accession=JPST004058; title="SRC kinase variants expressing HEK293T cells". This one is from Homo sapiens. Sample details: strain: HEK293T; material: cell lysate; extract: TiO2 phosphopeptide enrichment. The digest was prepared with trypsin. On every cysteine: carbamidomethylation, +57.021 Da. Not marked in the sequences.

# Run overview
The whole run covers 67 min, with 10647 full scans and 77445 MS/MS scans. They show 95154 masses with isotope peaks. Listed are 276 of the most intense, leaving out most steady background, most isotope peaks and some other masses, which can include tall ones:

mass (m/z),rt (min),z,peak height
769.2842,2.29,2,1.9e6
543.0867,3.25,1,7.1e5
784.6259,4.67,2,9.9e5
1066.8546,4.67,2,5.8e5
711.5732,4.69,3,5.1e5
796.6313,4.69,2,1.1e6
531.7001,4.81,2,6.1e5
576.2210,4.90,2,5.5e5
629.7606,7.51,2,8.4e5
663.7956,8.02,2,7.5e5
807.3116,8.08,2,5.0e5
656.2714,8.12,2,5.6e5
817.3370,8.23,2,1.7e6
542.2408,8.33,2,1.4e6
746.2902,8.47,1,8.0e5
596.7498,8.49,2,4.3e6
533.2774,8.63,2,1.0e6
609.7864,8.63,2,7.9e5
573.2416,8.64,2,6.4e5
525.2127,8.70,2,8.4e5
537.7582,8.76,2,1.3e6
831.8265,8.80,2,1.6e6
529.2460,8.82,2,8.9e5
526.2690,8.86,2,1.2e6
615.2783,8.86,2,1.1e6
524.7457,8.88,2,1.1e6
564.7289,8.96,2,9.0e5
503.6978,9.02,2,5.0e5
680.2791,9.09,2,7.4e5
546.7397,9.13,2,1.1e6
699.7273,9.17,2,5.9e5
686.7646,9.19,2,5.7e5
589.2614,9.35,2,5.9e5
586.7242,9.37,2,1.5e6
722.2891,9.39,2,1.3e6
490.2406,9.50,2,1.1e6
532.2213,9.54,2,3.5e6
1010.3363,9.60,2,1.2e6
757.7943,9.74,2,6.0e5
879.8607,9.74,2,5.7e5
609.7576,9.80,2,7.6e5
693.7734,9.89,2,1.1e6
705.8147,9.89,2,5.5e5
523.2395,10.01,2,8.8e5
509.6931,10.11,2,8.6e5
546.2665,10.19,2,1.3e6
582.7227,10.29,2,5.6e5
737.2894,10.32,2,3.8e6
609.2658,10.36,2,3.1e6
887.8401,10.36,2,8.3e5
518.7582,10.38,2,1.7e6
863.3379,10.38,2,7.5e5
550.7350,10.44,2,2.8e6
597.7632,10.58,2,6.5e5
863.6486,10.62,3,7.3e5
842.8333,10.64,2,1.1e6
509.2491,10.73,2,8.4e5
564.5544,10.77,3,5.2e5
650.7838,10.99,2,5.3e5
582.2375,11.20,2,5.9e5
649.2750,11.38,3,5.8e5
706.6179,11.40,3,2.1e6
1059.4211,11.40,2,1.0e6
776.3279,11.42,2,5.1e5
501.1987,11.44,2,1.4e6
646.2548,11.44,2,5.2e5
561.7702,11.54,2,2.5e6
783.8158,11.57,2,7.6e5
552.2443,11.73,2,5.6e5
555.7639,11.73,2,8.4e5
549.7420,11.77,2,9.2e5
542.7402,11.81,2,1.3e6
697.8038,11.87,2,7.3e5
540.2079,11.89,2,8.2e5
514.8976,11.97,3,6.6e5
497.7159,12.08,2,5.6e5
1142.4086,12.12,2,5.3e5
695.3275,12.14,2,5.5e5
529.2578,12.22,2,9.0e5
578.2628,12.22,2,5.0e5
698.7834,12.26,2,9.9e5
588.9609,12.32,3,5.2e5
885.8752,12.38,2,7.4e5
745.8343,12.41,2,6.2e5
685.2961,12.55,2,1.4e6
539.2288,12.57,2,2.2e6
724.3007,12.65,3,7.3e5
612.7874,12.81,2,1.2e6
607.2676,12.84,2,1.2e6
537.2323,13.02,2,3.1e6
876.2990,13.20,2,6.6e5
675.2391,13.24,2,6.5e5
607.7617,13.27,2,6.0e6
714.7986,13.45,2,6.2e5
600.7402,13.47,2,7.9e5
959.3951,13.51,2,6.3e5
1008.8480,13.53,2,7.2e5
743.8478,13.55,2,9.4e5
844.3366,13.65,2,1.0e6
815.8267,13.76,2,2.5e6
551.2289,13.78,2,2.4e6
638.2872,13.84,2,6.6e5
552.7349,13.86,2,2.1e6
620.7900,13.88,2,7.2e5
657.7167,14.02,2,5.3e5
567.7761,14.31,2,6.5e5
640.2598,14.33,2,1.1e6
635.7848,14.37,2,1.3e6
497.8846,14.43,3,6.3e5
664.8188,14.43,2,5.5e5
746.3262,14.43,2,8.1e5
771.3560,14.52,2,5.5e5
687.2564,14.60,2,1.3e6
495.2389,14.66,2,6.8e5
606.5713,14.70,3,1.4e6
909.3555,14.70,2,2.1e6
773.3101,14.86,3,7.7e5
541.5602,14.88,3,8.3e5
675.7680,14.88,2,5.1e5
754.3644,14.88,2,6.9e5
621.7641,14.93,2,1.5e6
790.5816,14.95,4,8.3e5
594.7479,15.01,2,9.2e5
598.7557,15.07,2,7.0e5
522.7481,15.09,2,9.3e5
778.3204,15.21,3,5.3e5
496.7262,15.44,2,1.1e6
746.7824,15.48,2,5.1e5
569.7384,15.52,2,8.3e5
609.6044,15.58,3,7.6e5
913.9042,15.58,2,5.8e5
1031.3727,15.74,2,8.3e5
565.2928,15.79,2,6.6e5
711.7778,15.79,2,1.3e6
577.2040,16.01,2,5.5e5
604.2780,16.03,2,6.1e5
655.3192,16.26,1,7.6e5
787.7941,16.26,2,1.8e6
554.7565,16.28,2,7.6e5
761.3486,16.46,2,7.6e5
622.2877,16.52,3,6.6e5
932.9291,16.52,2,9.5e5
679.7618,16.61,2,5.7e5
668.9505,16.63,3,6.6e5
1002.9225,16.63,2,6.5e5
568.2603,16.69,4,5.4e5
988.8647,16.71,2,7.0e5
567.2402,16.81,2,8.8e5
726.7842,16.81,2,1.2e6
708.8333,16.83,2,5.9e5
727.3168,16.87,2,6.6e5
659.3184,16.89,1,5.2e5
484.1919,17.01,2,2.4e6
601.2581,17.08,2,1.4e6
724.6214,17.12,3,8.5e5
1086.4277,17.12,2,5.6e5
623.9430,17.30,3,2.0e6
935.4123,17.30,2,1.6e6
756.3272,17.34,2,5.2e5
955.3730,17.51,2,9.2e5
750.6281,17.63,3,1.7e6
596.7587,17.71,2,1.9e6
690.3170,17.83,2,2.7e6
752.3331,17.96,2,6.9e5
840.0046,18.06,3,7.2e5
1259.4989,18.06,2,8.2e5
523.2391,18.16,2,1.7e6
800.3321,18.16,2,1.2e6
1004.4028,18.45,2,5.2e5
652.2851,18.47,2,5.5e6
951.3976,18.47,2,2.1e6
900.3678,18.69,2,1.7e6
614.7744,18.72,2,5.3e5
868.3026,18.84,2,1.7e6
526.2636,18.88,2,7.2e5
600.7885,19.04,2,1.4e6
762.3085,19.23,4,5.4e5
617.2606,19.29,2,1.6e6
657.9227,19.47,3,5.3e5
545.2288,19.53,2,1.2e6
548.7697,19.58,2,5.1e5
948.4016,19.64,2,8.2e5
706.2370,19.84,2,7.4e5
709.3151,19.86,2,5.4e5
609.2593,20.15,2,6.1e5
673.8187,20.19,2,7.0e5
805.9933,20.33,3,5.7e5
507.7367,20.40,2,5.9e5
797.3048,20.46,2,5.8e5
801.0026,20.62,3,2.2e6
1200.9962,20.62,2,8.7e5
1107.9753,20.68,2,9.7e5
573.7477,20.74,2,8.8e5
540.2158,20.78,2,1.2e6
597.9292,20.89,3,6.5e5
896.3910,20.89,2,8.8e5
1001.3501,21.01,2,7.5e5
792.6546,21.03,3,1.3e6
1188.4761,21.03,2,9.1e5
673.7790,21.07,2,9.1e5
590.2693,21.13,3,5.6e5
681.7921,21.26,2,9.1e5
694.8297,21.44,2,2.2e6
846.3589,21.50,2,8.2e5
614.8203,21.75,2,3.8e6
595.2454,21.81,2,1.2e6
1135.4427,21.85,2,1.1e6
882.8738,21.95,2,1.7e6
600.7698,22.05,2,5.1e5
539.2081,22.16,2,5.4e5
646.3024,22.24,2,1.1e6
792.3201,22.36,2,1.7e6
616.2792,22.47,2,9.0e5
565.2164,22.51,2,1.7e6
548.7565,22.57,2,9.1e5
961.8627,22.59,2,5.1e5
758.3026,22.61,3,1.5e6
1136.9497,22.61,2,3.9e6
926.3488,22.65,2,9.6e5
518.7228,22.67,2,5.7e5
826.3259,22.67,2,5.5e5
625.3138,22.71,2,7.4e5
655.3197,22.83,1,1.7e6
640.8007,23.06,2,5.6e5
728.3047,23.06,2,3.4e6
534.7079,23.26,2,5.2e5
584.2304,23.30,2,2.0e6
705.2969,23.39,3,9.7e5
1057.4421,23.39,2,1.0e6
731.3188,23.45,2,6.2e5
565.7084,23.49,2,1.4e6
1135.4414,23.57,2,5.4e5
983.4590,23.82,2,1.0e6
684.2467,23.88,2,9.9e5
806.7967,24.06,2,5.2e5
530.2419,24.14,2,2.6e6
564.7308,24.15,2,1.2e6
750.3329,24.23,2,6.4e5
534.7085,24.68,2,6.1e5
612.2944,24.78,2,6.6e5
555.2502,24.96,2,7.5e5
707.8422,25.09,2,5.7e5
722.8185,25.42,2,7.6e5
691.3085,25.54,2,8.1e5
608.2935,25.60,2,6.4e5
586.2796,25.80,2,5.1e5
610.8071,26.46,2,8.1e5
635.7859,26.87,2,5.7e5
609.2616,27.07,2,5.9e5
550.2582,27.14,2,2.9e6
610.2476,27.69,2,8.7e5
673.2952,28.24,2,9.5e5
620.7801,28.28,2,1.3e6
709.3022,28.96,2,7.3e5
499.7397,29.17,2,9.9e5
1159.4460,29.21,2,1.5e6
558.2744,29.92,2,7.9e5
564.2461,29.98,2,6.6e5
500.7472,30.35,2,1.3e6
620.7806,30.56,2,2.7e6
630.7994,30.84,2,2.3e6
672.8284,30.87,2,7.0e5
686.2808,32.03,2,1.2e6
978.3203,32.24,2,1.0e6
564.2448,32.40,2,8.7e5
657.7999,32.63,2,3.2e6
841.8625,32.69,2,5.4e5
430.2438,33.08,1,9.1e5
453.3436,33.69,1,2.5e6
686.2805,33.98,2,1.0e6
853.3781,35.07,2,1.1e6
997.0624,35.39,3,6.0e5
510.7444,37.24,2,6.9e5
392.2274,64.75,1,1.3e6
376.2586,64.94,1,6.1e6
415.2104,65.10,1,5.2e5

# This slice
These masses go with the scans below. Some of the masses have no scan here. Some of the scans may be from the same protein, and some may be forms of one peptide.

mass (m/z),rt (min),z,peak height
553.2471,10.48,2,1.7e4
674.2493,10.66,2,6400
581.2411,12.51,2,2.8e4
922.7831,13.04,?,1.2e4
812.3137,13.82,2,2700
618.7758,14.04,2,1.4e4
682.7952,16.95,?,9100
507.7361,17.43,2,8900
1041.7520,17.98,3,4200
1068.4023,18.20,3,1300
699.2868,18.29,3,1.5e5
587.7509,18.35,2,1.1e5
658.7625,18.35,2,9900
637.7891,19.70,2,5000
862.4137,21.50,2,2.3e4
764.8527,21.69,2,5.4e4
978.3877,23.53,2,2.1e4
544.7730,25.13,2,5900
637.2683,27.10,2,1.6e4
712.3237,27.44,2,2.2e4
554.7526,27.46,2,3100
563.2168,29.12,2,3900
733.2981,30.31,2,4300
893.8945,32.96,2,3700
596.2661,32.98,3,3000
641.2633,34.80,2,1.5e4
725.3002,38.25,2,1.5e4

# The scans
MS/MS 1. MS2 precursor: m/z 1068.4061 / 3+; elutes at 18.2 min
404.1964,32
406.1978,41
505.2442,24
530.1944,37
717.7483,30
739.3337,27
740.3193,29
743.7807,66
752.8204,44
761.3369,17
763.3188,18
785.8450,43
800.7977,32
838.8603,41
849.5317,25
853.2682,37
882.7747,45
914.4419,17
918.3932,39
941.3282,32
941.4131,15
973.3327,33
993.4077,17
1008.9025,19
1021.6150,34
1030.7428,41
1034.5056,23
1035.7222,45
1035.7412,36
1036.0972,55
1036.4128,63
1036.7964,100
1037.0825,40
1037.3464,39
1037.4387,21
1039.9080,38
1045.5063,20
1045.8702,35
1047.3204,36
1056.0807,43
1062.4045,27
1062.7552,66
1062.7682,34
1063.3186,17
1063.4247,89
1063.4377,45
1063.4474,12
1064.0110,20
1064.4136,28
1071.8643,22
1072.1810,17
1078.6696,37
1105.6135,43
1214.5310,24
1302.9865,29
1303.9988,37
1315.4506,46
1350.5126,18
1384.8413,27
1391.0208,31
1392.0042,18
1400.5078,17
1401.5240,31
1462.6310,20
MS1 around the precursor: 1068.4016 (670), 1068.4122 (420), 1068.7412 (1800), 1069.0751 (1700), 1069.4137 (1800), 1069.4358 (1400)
Annotation: none made
Matches: no reliable match

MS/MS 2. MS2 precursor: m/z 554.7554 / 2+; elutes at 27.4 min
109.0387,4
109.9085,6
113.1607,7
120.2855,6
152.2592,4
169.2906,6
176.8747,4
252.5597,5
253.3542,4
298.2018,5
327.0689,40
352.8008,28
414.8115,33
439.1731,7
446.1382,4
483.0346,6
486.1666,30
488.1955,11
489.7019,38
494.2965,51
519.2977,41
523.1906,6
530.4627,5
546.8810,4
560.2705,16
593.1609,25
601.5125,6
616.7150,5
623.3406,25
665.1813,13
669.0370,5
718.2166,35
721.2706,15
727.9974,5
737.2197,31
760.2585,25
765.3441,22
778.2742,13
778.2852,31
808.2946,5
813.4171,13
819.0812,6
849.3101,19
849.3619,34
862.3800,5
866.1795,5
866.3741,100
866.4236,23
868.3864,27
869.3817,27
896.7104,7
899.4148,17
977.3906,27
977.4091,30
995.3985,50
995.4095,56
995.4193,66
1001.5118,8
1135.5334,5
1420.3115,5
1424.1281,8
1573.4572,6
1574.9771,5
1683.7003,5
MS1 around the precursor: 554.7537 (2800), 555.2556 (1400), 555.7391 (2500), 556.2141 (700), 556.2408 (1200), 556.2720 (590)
Annotation: y4 494.2965, y5 +E 623.3406, y6 +Y[Phospho] 866.3741, y7 +E 995.4095, b3 +LEY[Phospho] 486.1666, b5 +EY 778.2742, b6 +A 849.3101, y7-18 977.4091, y7-17(2+) 489.7019, b5-18 760.2585
Matches:
* LEY[Phospho]EYALK: near certain

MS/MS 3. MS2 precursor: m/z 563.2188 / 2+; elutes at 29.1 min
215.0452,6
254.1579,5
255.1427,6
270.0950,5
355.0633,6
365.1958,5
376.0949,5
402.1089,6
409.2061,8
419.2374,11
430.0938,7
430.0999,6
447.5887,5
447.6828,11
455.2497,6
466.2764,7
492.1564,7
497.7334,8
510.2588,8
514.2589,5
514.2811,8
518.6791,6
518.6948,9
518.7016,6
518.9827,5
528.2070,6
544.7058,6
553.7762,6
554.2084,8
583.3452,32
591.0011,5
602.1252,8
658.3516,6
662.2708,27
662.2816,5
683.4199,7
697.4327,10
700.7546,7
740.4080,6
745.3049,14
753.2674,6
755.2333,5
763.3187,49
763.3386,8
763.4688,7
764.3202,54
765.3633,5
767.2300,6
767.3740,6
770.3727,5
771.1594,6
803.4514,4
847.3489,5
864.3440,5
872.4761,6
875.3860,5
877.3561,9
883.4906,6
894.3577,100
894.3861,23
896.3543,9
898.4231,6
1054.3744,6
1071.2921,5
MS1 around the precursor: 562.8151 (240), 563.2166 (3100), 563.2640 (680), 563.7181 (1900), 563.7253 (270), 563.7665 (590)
Annotation: y3 +FPR 419.2374, y4 +Y[Phospho] 662.2708, y5 +T 763.3187, y6 +M 894.3577, y6(2+) 447.6828, y2-17 255.1427, y5-18 745.3049, y7-18(2+) 518.6948, parent-18(2+) 554.2084, internal TY[Phospho]F 492.1564
Matches:
* ACMTY[Phospho]FPR: near certain

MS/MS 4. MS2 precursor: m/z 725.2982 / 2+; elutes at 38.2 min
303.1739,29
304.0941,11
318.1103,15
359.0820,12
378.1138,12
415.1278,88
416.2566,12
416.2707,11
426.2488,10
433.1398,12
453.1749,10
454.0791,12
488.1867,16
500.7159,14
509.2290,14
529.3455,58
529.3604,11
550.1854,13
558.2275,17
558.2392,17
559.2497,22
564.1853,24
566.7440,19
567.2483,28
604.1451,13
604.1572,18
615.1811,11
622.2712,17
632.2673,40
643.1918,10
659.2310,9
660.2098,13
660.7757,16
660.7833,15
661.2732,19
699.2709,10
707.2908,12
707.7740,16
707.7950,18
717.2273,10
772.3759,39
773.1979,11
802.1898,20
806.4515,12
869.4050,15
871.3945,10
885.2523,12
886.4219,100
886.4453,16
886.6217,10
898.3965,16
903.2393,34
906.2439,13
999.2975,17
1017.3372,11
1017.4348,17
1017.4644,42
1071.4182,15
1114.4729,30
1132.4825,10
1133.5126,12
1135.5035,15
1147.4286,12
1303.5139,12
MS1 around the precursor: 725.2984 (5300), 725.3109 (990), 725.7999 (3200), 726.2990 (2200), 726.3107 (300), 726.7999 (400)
Annotation: y2 +QR 303.1739, y3 +I 416.2566, y4 +I 529.3455, y5 +Y[Phospho] 772.3759, y6 +N 886.4219, y7 +M 1017.4644, y7(2+) 509.2290, y8 +D 1132.4825, y8(2+) 566.7440, y9(2+) +M 632.2673, y10(2+) +G 660.7757, b3 +EGM 318.1103, b4 +D 433.1398, b5 +M 564.1853, b9 1147.4286, y6-17 869.4050, y7-17(2+) 500.7159, y8-18 1114.4729, y8-17(2+) 558.2275, y10-17 1303.5139, b4-18 415.1278, b6-18 660.2098, b7-18 903.2393, internal GMD 304.0941, internal MDM 378.1138, internal DMNY[Phospho] 604.1451, y10(2+) iso1 661.2732
Matches:
* EGMDMNY[Phospho]IIQR: near certain

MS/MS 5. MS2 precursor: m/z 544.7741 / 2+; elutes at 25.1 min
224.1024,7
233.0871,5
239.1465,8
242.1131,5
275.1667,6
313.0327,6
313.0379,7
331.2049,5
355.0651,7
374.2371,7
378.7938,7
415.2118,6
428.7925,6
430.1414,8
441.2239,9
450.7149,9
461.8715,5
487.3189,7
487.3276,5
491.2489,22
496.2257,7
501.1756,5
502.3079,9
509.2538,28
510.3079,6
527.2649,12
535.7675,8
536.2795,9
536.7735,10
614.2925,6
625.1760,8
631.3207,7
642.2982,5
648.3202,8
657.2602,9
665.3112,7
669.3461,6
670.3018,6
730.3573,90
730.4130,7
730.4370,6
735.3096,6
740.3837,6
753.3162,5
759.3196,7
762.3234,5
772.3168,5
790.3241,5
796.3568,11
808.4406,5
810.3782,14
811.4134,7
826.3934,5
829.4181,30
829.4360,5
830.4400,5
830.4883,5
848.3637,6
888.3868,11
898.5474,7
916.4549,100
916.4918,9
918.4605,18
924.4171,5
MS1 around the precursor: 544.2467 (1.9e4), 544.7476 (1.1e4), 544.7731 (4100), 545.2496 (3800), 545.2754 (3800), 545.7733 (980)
Annotation: y2 +QK 275.1667, y3 +V 374.2371, y4 +L 487.3276, y5 +Y[Phospho] 730.3573, y6 +V 829.4181, y6(2+) 415.2118, y7 +S 916.4549, y8(2+) +T 509.2538, b3-18 242.1131, b7-18 796.3568, b8-18 924.4171, parent-18(2+) 535.7675
Matches:
* ATSVY[Phospho]LVQK: near certain

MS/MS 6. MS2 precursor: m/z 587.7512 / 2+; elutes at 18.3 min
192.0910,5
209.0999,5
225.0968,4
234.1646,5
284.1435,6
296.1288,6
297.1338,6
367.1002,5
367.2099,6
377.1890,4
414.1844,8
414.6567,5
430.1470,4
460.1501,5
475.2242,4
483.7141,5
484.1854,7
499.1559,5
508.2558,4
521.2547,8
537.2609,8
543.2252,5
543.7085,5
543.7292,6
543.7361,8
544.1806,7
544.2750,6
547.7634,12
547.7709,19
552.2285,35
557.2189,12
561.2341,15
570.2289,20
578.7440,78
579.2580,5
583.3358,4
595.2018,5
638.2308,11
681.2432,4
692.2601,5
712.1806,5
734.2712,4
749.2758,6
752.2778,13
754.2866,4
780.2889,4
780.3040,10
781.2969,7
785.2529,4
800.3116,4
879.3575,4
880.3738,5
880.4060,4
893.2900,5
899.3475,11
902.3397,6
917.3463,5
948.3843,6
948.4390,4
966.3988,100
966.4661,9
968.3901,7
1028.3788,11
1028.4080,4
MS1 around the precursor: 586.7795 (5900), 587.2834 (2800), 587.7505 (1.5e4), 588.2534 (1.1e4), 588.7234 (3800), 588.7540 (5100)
Annotation: y4 537.2609, y5 +Y[Phospho] 780.2889, y6 +V 879.3575, y7 +S 966.3988, y8(2+) +H 552.2285, b2 +AH 209.0999, b3 +S 296.1288, b5 +VY[Phospho] 638.2308, b6 +N 752.2778, b7 +F 899.3475, b8 +E 1028.3788, y7-18 948.3843, y8-18(2+) 543.2252, y8-17(2+) 543.7085, b4-18 377.1890, b6-18 734.2712, parent-18(2+) 578.7440, internal HS 225.0968, internal SVY[Phospho]N 544.1806, y8-18(2+) iso1 543.7292
Matches:
* AHSVY[Phospho]NFEK: near certain

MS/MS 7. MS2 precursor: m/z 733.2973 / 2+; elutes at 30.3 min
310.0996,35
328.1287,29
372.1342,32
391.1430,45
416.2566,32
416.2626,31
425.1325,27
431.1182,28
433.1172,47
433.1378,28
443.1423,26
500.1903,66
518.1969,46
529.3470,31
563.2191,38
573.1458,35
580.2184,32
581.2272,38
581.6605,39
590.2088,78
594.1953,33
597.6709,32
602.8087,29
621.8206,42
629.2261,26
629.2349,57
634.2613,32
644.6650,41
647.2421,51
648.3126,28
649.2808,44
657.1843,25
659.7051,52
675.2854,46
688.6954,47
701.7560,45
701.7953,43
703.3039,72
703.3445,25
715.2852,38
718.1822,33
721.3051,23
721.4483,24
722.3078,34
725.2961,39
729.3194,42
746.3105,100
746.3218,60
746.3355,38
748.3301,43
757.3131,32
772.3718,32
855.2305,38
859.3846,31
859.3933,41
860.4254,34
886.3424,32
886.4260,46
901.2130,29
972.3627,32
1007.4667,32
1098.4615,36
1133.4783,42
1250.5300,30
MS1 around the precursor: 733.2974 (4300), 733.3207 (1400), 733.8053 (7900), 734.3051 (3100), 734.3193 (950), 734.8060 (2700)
Relative to scan 4, the neutral mass is about 16.00 Da heavier. Recurring here: scan 4's b4, y3, y4, y5 and y6.
Annotation: y3 +IQR 416.2626, y4 +I 529.3470, y5 +Y[Phospho] 772.3718, y6 +N 886.4260, b4 433.1378
Matches:
* EGMDM[Oxidation]NY[Phospho]IIQR: likely
* EGM[Oxidation]DMNY[Phospho]IIQR: long shot
Same sequence; the site is what is uncertain.

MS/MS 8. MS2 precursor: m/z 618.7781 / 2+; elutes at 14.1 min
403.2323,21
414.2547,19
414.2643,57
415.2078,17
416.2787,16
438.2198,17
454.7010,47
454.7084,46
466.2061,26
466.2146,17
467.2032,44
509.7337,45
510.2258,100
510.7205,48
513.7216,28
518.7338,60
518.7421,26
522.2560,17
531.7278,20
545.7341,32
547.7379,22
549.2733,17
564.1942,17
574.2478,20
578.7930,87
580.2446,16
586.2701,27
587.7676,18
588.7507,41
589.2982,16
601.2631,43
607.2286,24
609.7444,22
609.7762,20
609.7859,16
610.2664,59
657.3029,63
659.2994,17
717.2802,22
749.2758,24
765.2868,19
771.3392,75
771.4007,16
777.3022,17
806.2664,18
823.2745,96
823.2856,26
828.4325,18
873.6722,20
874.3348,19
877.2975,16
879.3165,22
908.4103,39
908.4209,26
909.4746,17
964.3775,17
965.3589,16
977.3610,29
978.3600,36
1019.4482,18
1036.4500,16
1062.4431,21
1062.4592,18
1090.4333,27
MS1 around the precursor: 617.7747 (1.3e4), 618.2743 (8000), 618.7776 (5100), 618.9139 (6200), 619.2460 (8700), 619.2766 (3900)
Annotation: y4 414.2643, y5 +Y[Phospho] 657.3029, y6 +N 771.3392, y7 +H 908.4103, y7(2+) 454.7084, y8 +Q 1036.4500, y8(2+) 518.7338, b4 466.2061, b5 +N 580.2446, b6 +Y[Phospho] 823.2745, b8 +PG 977.3610, b9 +I 1090.4333, y8-17 1019.4482, y8-17(2+) 510.2258, y9-18(2+) 574.2478, b6-17 806.2664, a9 1062.4431, parent-18(2+) 609.7762, parent-17(2+) 610.2664
Matches:
* AEQHNY[Phospho]PGIK: near certain

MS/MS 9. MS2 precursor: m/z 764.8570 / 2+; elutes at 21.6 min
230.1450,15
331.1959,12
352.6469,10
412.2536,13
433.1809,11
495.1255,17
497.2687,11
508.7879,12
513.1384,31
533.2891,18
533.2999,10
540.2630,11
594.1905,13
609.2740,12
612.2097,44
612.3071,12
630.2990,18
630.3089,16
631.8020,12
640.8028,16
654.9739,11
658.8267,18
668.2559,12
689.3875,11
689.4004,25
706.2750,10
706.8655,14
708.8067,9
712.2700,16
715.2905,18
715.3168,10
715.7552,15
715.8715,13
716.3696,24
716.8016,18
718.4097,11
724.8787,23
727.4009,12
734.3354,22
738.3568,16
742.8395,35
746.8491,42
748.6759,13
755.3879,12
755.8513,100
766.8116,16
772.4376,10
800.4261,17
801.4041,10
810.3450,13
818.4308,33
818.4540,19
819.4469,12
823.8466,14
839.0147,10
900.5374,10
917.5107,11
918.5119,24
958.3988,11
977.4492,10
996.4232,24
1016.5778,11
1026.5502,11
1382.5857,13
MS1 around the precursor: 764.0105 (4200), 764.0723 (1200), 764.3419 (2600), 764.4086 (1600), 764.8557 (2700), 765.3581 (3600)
Annotation: y5 533.2999, y8 +VEG 818.4308, b6 810.3450, b8 +EG 996.4232, y8-18 800.4261, y8-17 801.4041, parent-98(2+) 715.8715, parent-18(2+) 755.8513
Matches:
* RCS[Phospho]RAVEGSGLTR: very likely

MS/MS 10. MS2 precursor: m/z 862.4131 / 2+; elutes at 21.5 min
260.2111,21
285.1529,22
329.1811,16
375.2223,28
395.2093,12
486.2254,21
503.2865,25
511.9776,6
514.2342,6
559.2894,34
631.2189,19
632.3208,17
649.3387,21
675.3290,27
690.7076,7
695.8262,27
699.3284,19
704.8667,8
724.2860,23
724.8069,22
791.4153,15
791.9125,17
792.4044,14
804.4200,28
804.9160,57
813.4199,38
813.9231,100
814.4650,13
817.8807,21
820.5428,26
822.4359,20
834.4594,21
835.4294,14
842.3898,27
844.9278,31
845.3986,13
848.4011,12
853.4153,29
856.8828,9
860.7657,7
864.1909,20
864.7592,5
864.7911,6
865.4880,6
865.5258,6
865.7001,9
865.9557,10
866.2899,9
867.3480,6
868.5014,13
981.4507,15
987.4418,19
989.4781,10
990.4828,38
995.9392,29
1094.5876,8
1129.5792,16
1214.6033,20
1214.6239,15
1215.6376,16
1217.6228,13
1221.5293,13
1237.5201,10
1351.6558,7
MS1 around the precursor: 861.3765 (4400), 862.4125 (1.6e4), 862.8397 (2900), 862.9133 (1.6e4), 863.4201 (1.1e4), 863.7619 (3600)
Annotation: y3 +DLK 375.2223, y4 +Q 503.2865, y5 +E 632.3208, y8 +VEE 989.4781, y9(2+) +K 559.2894, y10 +P 1214.6239, b3 +VQT 329.1811, b10 1221.5293, y11-98(2+) 649.3387, parent-98(2+) 813.4199, y10 iso1 1215.6376
Matches:
* VQTT[Phospho]PKVEEEQDLK: near certain

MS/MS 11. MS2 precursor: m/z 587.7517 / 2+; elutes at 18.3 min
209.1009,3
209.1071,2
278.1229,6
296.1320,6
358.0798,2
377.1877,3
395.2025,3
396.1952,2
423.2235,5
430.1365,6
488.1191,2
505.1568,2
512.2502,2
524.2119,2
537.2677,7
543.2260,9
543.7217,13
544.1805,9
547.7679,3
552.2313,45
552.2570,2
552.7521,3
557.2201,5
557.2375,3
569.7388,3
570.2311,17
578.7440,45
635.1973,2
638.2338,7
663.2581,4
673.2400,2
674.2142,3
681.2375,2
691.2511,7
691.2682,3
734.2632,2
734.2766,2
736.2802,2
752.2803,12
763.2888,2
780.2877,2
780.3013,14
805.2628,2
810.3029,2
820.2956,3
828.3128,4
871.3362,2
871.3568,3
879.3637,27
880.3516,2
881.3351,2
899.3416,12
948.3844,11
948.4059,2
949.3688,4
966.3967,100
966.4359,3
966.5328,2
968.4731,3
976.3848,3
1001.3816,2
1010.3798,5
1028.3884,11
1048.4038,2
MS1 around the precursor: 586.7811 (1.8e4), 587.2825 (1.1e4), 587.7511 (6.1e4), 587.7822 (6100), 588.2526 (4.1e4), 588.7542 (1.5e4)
The same precursor as scan 6 and at about the same time. The peaks in common include that scan's b6, b7, b8, y4, y5, y6, y7 and y8(2+).
Annotation: y3 +FEK 423.2235, y4 +N 537.2677, y5 +Y[Phospho] 780.3013, y6 +V 879.3637, y7 +S 966.3967, y8(2+) +H 552.2313, b2 +AH 209.1009, b3 +S 296.1320, b4 +V 395.2025, b5 +Y[Phospho] 638.2338, b6 +N 752.2803, b7 +F 899.3416, b8 +E 1028.3884, y7-18 948.3844, y7-17 949.3688, y8-18(2+) 543.2260, y8-17(2+) 543.7217, b3-18 278.1229, b4-18 377.1877, b6-18 734.2632, b7-18 881.3351, b8-18 1010.3798, parent-18(2+) 578.7440, internal Y[Phospho]N 358.0798, internal SVY[Phospho] 430.1365, internal SVY[Phospho]N 544.1805
Matches:
* AHSVY[Phospho]NFEK: near certain

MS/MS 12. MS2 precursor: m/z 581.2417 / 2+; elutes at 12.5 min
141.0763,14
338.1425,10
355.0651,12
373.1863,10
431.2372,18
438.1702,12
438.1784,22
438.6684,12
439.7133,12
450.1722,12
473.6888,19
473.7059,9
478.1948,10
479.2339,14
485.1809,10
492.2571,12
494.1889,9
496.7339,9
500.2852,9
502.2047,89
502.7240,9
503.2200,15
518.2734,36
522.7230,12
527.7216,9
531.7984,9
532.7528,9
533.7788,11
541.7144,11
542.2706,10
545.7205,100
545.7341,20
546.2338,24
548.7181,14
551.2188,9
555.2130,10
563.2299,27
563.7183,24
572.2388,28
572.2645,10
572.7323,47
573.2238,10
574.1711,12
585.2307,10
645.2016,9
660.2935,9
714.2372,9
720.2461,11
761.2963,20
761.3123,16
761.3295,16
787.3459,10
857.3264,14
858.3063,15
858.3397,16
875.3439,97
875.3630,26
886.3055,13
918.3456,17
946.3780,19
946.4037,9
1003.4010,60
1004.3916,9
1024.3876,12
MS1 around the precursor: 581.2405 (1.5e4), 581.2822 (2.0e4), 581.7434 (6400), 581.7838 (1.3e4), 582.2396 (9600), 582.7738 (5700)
Annotation: y3 +FHK 431.2372, y4 +S 518.2734, y5 +Y[Phospho] 761.2963, y6 +N 875.3439, y6(2+) 438.1784, y7 +A 946.3780, y7(2+) 473.6888, y8 +G 1003.4010, y8(2+) 502.2047, y9(2+) +S 545.7205, y6-18 857.3264, y6-17 858.3063, parent-18(2+) 572.2388, parent-17(2+) 572.7323
Matches:
* ASGANY[Phospho]SFHK: near certain

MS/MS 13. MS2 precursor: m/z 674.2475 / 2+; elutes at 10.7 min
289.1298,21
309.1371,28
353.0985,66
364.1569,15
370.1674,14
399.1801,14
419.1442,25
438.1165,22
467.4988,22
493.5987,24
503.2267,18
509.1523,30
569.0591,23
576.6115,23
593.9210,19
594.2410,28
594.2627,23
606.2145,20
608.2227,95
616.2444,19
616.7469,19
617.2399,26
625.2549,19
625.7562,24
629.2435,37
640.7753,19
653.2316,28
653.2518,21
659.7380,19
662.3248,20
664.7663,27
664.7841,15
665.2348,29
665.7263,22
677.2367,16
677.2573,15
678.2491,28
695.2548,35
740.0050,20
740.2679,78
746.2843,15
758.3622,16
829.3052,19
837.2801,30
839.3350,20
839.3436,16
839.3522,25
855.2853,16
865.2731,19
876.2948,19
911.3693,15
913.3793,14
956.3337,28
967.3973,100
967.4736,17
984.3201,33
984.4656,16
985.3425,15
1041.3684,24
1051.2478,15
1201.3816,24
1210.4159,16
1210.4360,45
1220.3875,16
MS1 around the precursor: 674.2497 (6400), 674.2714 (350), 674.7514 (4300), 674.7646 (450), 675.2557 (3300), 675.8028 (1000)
Annotation: y5 653.2316, y6 +S 740.2679, y7 +V 839.3350, y9 +GA 967.3973, y10 +Y[Phospho] 1210.4360, b3 +HY[Phospho]G 438.1165, b4 +A 509.1523, b5 +V 608.2227, b6 +S 695.2548, b7 +C 855.2853, b8 +E 984.3201, b9 +G 1041.3684, b10 +C 1201.3816, b6-18 677.2367, b7-18 837.2801, b7-18(2+) 419.1442, a2 353.0985, a8 956.3337, parent-98(2+) 625.2549, parent-18(2+) 665.2348, parent-17(2+) 665.7263, parent-98(2+) iso1 625.7562
Matches:
* HY[Phospho]GAVSCEGCK: near certain

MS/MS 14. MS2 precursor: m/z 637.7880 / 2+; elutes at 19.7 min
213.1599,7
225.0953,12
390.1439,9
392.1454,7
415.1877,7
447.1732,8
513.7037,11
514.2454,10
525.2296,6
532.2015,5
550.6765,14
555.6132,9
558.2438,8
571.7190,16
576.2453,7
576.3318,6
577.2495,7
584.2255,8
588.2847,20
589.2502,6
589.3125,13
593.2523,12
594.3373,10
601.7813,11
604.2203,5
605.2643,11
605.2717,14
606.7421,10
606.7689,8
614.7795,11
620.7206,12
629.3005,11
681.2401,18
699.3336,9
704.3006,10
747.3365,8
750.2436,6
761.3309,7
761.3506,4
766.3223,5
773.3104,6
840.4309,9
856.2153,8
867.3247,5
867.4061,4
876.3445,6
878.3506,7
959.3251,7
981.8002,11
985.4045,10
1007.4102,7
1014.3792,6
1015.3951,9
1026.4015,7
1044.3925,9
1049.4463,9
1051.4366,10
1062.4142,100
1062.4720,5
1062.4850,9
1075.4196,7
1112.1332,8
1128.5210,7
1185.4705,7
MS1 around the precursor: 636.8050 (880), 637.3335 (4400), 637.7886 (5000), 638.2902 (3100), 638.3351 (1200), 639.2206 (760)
Annotation: y2 +Y[Phospho]K 390.1439, y4 +SV 576.2453, y5 +Q 704.3006, y6 +G 761.3309, y7 +D 876.3445, y9 +GE 1062.4142, b2 +VI 213.1599, b5 +GED 514.2454, b7 +GQ 699.3336, y9-18 1044.3925, b9-18 867.4061
Matches:
* VIGEDGQSVY[Phospho]K: near certain

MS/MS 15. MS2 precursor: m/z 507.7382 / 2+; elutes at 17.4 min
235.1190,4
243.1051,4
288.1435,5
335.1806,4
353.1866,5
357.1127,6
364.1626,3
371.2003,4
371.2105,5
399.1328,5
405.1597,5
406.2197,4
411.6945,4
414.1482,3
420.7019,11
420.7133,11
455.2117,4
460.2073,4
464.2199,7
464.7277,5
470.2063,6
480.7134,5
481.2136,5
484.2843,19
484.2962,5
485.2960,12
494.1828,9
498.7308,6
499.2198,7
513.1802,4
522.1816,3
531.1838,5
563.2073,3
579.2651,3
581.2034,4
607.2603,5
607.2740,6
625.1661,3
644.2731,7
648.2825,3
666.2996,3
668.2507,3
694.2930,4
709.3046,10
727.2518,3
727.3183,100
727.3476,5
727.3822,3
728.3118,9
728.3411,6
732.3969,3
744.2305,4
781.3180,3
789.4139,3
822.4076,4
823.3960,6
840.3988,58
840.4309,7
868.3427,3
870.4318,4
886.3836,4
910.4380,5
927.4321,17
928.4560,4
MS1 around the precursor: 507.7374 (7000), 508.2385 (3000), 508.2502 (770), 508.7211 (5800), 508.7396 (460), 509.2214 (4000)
Annotation: y3 +HSK 371.2003, y4 +I 484.2843, y5 +Y[Phospho] 727.3183, y5(2+) 364.1626, y6 +L 840.3988, y6(2+) 420.7019, y7 +S 927.4321, y7(2+) 464.2199, b4 531.1838, b5 +I 644.2731, b6 +H 781.3180, b7 +S 868.3427, y3-18 353.1866, y5-18 709.3046, y6-18(2+) 411.6945, y7-18(2+) 455.2117, b4-18 513.1802, parent-18(2+) 498.7308, parent-17(2+) 499.2198, internal LY[Phospho]I 470.2063, internal LY[Phospho]IH 607.2603
Matches:
* SSLY[Phospho]IHSK: near certain

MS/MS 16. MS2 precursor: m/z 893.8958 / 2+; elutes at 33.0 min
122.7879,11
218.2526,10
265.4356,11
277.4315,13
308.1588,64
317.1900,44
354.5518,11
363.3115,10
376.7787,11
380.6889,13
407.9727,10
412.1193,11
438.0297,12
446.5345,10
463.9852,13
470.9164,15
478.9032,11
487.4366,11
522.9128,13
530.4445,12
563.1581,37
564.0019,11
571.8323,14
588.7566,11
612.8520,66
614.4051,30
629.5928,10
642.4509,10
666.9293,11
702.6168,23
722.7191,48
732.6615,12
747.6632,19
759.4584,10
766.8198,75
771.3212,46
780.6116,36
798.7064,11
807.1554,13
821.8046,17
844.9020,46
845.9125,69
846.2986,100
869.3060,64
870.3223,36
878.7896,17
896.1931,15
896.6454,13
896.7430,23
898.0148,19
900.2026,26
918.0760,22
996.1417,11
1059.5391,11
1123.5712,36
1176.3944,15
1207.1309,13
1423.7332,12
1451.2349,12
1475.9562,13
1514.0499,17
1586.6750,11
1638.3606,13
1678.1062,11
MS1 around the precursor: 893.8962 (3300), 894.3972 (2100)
Annotation: y3 +AAR 317.1900, y6 +ALL 614.4051, y11 1123.5712, b4 563.1581, b14(2+) 771.3212, parent-98(2+) 844.9020
Matches:
* GDFY[Phospho]TAHGEDALLAAR: very likely

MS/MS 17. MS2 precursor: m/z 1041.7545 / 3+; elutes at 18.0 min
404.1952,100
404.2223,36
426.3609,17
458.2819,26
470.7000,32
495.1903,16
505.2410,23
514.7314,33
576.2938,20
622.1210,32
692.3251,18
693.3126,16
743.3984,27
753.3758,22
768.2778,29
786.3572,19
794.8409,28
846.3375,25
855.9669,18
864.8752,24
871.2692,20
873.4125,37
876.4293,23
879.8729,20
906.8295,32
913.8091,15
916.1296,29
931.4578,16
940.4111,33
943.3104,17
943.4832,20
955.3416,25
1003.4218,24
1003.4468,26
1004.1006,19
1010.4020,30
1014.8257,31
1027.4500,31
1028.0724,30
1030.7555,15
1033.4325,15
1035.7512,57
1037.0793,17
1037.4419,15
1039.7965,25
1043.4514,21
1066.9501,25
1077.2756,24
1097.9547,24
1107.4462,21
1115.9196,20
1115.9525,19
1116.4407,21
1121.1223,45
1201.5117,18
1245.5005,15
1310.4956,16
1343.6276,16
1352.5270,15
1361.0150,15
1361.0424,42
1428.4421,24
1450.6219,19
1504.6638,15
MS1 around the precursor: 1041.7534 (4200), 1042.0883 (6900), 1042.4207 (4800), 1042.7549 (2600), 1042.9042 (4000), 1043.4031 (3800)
Annotation: y3 +PCK 404.1952, y4 +T 505.2410, y10 1107.4462, y14(2+) 768.2778, b10 940.4111, b11 +S 1027.4500, b13 +SS 1201.5117, b17(2+) 794.8409, b23(2+) 1115.9525, b5-18 495.1903, b11-17 1010.4020, b23-98(2+) 1066.9501, parent-18(3+) 1035.7512
Matches:
* HSSNSSSGPVSSSSATQSS[Phospho]SSDVDSDATPCK: long shot
* HSSNSSSGPVSSSSATQS[Phospho]SSSDVDSDATPCK: long shot
* HSSNSSSGPVSSSSATQSSS[Phospho]SDVDSDATPCK: long shot
* HSSNSSSGPVSSSSATQSSSS[Phospho]DVDSDATPCK: long shot
Same sequence; the site is what is uncertain.

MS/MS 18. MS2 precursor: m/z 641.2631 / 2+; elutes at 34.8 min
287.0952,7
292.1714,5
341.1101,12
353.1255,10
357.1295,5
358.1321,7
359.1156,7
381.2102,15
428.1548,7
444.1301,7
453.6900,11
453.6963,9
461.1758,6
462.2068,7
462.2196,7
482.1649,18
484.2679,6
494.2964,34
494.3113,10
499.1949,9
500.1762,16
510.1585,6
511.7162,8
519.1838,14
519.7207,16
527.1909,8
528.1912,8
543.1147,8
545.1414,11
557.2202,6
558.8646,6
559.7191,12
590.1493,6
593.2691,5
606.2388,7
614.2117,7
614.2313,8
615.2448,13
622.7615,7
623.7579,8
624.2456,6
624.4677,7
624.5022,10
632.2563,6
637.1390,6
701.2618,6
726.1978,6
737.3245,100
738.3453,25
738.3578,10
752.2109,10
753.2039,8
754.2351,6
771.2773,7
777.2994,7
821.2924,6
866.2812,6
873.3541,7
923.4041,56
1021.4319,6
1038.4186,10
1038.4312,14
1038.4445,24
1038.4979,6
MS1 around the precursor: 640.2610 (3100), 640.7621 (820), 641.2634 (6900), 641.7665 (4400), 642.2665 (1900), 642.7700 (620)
Annotation: y3 +AYK 381.2102, y4 +L 494.2964, y5 +Y[Phospho] 737.3245, y6 +W 923.4041, y6(2+) 462.2068, y7 +D 1038.4312, y7(2+) 519.7207, b3 +END 359.1156, y6-17(2+) 453.6963, b3-18 341.1101, b4-18 527.1909, parent-18(2+) 632.2563, internal Y[Phospho]LA 428.1548, internal DWY[Phospho] 545.1414
Matches:
* ENDWY[Phospho]LAYK: near certain

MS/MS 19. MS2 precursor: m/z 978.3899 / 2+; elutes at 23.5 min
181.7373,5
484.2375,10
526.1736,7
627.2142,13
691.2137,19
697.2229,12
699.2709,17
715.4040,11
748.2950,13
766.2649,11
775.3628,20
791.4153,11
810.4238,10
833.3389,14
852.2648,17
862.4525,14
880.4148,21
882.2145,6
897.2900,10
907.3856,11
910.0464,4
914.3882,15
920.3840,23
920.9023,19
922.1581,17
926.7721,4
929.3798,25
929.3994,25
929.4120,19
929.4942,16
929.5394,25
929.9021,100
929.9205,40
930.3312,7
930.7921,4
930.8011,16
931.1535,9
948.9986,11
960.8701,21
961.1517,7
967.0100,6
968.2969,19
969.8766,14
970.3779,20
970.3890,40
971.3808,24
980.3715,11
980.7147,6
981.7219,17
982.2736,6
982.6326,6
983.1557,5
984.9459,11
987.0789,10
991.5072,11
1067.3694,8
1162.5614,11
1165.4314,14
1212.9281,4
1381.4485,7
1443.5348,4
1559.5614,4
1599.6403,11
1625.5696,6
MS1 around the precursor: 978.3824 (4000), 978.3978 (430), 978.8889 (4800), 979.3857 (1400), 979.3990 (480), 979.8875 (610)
Annotation: y7 791.4153, y8 +A 862.4525, y9 +E 991.5072, y11 +GN 1162.5614, b4 526.1736, b5 +T 627.2142, b12 1381.4485, b12(2+) 691.2137, b10-98 1067.3694, parent-98(2+) 929.3994, parent-17(2+) 969.8766, parent-17(2+) iso1 970.3779
Matches:
* RS[Phospho]SDTS[Phospho]GNEASEIESVK: toss-up
* RSS[Phospho]DTS[Phospho]GNEASEIESVK: long shot
* RSSDT[Phospho]S[Phospho]GNEASEIESVK: long shot
Same sequence; the site is what is uncertain.

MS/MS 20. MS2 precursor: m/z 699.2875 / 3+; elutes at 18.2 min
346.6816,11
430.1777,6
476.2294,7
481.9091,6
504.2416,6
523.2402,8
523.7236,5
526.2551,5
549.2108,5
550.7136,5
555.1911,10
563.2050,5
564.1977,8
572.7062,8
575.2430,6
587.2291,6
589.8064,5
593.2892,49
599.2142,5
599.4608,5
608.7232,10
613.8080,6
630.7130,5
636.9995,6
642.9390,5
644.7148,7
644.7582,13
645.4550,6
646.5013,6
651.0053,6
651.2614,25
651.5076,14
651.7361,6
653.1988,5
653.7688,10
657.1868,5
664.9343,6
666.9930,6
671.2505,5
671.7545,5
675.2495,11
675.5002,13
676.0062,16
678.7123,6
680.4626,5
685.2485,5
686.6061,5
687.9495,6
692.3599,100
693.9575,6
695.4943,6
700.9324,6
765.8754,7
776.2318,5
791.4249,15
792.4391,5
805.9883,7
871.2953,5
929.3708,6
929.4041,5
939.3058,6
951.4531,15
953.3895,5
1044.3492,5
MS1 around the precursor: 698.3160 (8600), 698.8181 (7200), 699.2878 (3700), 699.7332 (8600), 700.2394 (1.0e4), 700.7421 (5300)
Annotation: y5 593.2892, y6 +V 692.3599, y6(2+) 346.6816, y7 +V 791.4249, y8 +C 951.4531, y8(2+) 476.2294, b9 1044.3492, b8-18 939.3058, b8-98(2+) 430.1777, b10-18(2+) 564.1977, b12-98(2+) 653.7688
Matches:
* KEDDSS[Phospho]QSSTCVVDTTTR: toss-up
* KEDDS[Phospho]SQSSTCVVDTTTR: long shot
* KEDDSSQS[Phospho]STCVVDTTTR: long shot
Same sequence; the site is what is uncertain.

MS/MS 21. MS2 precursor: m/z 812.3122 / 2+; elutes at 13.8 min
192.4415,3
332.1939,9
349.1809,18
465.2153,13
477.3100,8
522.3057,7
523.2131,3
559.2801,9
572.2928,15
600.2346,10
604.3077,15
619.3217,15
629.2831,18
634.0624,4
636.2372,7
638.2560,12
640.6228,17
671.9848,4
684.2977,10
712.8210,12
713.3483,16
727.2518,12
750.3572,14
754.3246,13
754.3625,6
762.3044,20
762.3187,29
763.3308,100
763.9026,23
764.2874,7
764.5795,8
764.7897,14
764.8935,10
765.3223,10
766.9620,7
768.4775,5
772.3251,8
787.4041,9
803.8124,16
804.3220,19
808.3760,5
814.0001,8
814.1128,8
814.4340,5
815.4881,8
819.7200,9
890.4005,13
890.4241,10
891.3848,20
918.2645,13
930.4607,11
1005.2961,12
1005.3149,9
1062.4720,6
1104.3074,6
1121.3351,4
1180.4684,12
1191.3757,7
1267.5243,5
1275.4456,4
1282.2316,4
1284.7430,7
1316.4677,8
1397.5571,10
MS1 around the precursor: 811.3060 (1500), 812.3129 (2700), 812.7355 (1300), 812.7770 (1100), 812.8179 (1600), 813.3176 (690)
Annotation: y6 636.2372, y8 +DS[Phospho] 918.2645, y9 +S 1005.2961, y11 +AD 1191.3757, b5 619.3217, b9(2+) 523.2131, b11 +DD 1275.4456, b8-98 890.4005, parent-98(2+) 763.3308, parent-17(2+) 803.8124
Matches:
* RLYADSDS[Phospho]GDDSDK: long shot
* RLYADS[Phospho]DSGDDSDK: long shot
Same sequence; the site is what is uncertain.

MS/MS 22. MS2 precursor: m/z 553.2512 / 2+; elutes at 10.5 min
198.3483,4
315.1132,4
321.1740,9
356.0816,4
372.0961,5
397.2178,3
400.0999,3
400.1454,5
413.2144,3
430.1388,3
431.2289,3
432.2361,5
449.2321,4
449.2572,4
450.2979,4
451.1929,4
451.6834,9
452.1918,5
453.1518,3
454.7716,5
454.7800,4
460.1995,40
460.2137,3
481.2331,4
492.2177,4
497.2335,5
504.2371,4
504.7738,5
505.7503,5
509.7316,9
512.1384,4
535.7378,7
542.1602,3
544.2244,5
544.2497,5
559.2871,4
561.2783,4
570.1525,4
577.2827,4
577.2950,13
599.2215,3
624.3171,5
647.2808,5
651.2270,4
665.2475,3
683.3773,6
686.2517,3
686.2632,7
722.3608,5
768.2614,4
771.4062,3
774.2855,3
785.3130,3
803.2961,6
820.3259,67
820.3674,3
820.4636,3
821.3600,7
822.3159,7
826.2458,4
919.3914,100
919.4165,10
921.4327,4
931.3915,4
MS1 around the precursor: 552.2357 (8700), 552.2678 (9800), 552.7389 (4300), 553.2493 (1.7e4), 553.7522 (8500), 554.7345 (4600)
Annotation: y3 +SSK 321.1740, y4 +Q 449.2321, y5 +Q 577.2950, y6 +Y[Phospho] 820.3259, y7 +V 919.3914, y7(2+) 460.1995, y8(2+) +V 509.7316, b6 785.3130, y4-18 431.2289, y5-18 559.2871, y6-17 803.2961, y7-18(2+) 451.1929, y7-17(2+) 451.6834, parent-18(2+) 544.2497, internal Y[Phospho]Q 372.0961, internal VY[Phospho]QQ 599.2215
Matches:
* SVVY[Phospho]QQSSK: near certain

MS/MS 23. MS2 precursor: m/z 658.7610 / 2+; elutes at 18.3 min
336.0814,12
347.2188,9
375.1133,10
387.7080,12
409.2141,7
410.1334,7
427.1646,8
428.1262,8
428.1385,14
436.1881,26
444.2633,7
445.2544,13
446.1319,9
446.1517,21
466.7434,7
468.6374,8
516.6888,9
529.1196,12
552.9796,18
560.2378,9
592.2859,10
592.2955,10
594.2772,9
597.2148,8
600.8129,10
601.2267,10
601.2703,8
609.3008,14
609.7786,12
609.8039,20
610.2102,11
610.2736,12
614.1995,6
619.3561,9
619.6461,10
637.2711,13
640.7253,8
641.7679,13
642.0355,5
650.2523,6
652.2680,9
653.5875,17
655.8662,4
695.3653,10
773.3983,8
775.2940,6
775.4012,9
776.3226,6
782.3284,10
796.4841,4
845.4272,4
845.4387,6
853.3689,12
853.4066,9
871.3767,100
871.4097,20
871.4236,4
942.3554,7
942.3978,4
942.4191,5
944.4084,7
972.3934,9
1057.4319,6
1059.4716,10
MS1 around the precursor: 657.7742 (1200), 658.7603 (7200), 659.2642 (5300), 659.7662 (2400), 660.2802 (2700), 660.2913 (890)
Annotation: y7 871.3767, y7(2+) 436.1881, y8 +A 942.3978, y9 +D 1057.4319, b4 375.1133, b5 +A 446.1517, y7-18 853.3689, b5-18 428.1385, parent-98(2+) 609.7786, parent-17(2+) 650.2523
Matches:
* GSDDAPY[Phospho]SPTAR: toss-up
* GSDDAPYS[Phospho]PTAR: long shot
Same sequence; the site is what is uncertain.

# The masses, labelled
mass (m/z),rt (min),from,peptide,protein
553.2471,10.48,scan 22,SVVY[Phospho]QQSSK,USP10
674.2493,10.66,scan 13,HY[Phospho]GAVSCEGCK,NR2C2
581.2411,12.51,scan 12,ASGANY[Phospho]SFHK,DBNL
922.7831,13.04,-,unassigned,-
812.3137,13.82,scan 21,RLYADSDS[Phospho]GDDSDK (only a guess),"KIF1C, if the peptide is right"
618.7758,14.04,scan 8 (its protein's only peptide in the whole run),AEQHNY[Phospho]PGIK,CKAP2L (rests on one peptide)
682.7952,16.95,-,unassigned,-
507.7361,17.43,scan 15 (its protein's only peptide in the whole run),SSLY[Phospho]IHSK,ZXDA (or a close relative) (rests on one peptide)
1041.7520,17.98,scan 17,HSSNSSSGPVSSSSATQSS[Phospho]SSDVDSDATPCK (site uncertain),TENT4B (or a close relative)
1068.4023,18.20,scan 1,unassigned,-
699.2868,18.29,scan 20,KEDDSS[Phospho]QSSTCVVDTTTR (site uncertain),TMEM201
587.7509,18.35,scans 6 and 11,AHSVY[Phospho]NFEK,ORC4
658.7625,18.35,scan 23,GSDDAPY[Phospho]SPTAR (site uncertain),PHF2
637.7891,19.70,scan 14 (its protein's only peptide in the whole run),VIGEDGQSVY[Phospho]K,TBK1 (rests on one peptide)
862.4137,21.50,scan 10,VQTT[Phospho]PKVEEEQDLK,FNBP4
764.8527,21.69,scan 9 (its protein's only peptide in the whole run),RCS[Phospho]RAVEGSGLTR,ADGRA1 (rests on one peptide)
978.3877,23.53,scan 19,RS[Phospho]SDTS[Phospho]GNEASEIESVK (site uncertain),CENPU
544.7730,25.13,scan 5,ATSVY[Phospho]LVQK,DIS3L2
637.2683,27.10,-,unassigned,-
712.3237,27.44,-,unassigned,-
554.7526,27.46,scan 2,LEY[Phospho]EYALK,ZFC3H1
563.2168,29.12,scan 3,ACMTY[Phospho]FPR,PELP1
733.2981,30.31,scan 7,EGMDM[Oxidation]NY[Phospho]IIQR (site uncertain),SAP30BP
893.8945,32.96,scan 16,GDFY[Phospho]TAHGEDALLAAR,MSH2
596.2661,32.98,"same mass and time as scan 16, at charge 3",GDFY[Phospho]TAHGEDALLAAR,MSH2
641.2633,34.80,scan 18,ENDWY[Phospho]LAYK,MSH2
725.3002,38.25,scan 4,EGMDMNY[Phospho]IIQR,SAP30BP

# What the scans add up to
- Scans 16 and 18: 2 peptides of DNA mismatch repair protein Msh2 (MSH2, P43246). These scans cover residues 40-55 and 114-122 of its 934 residues.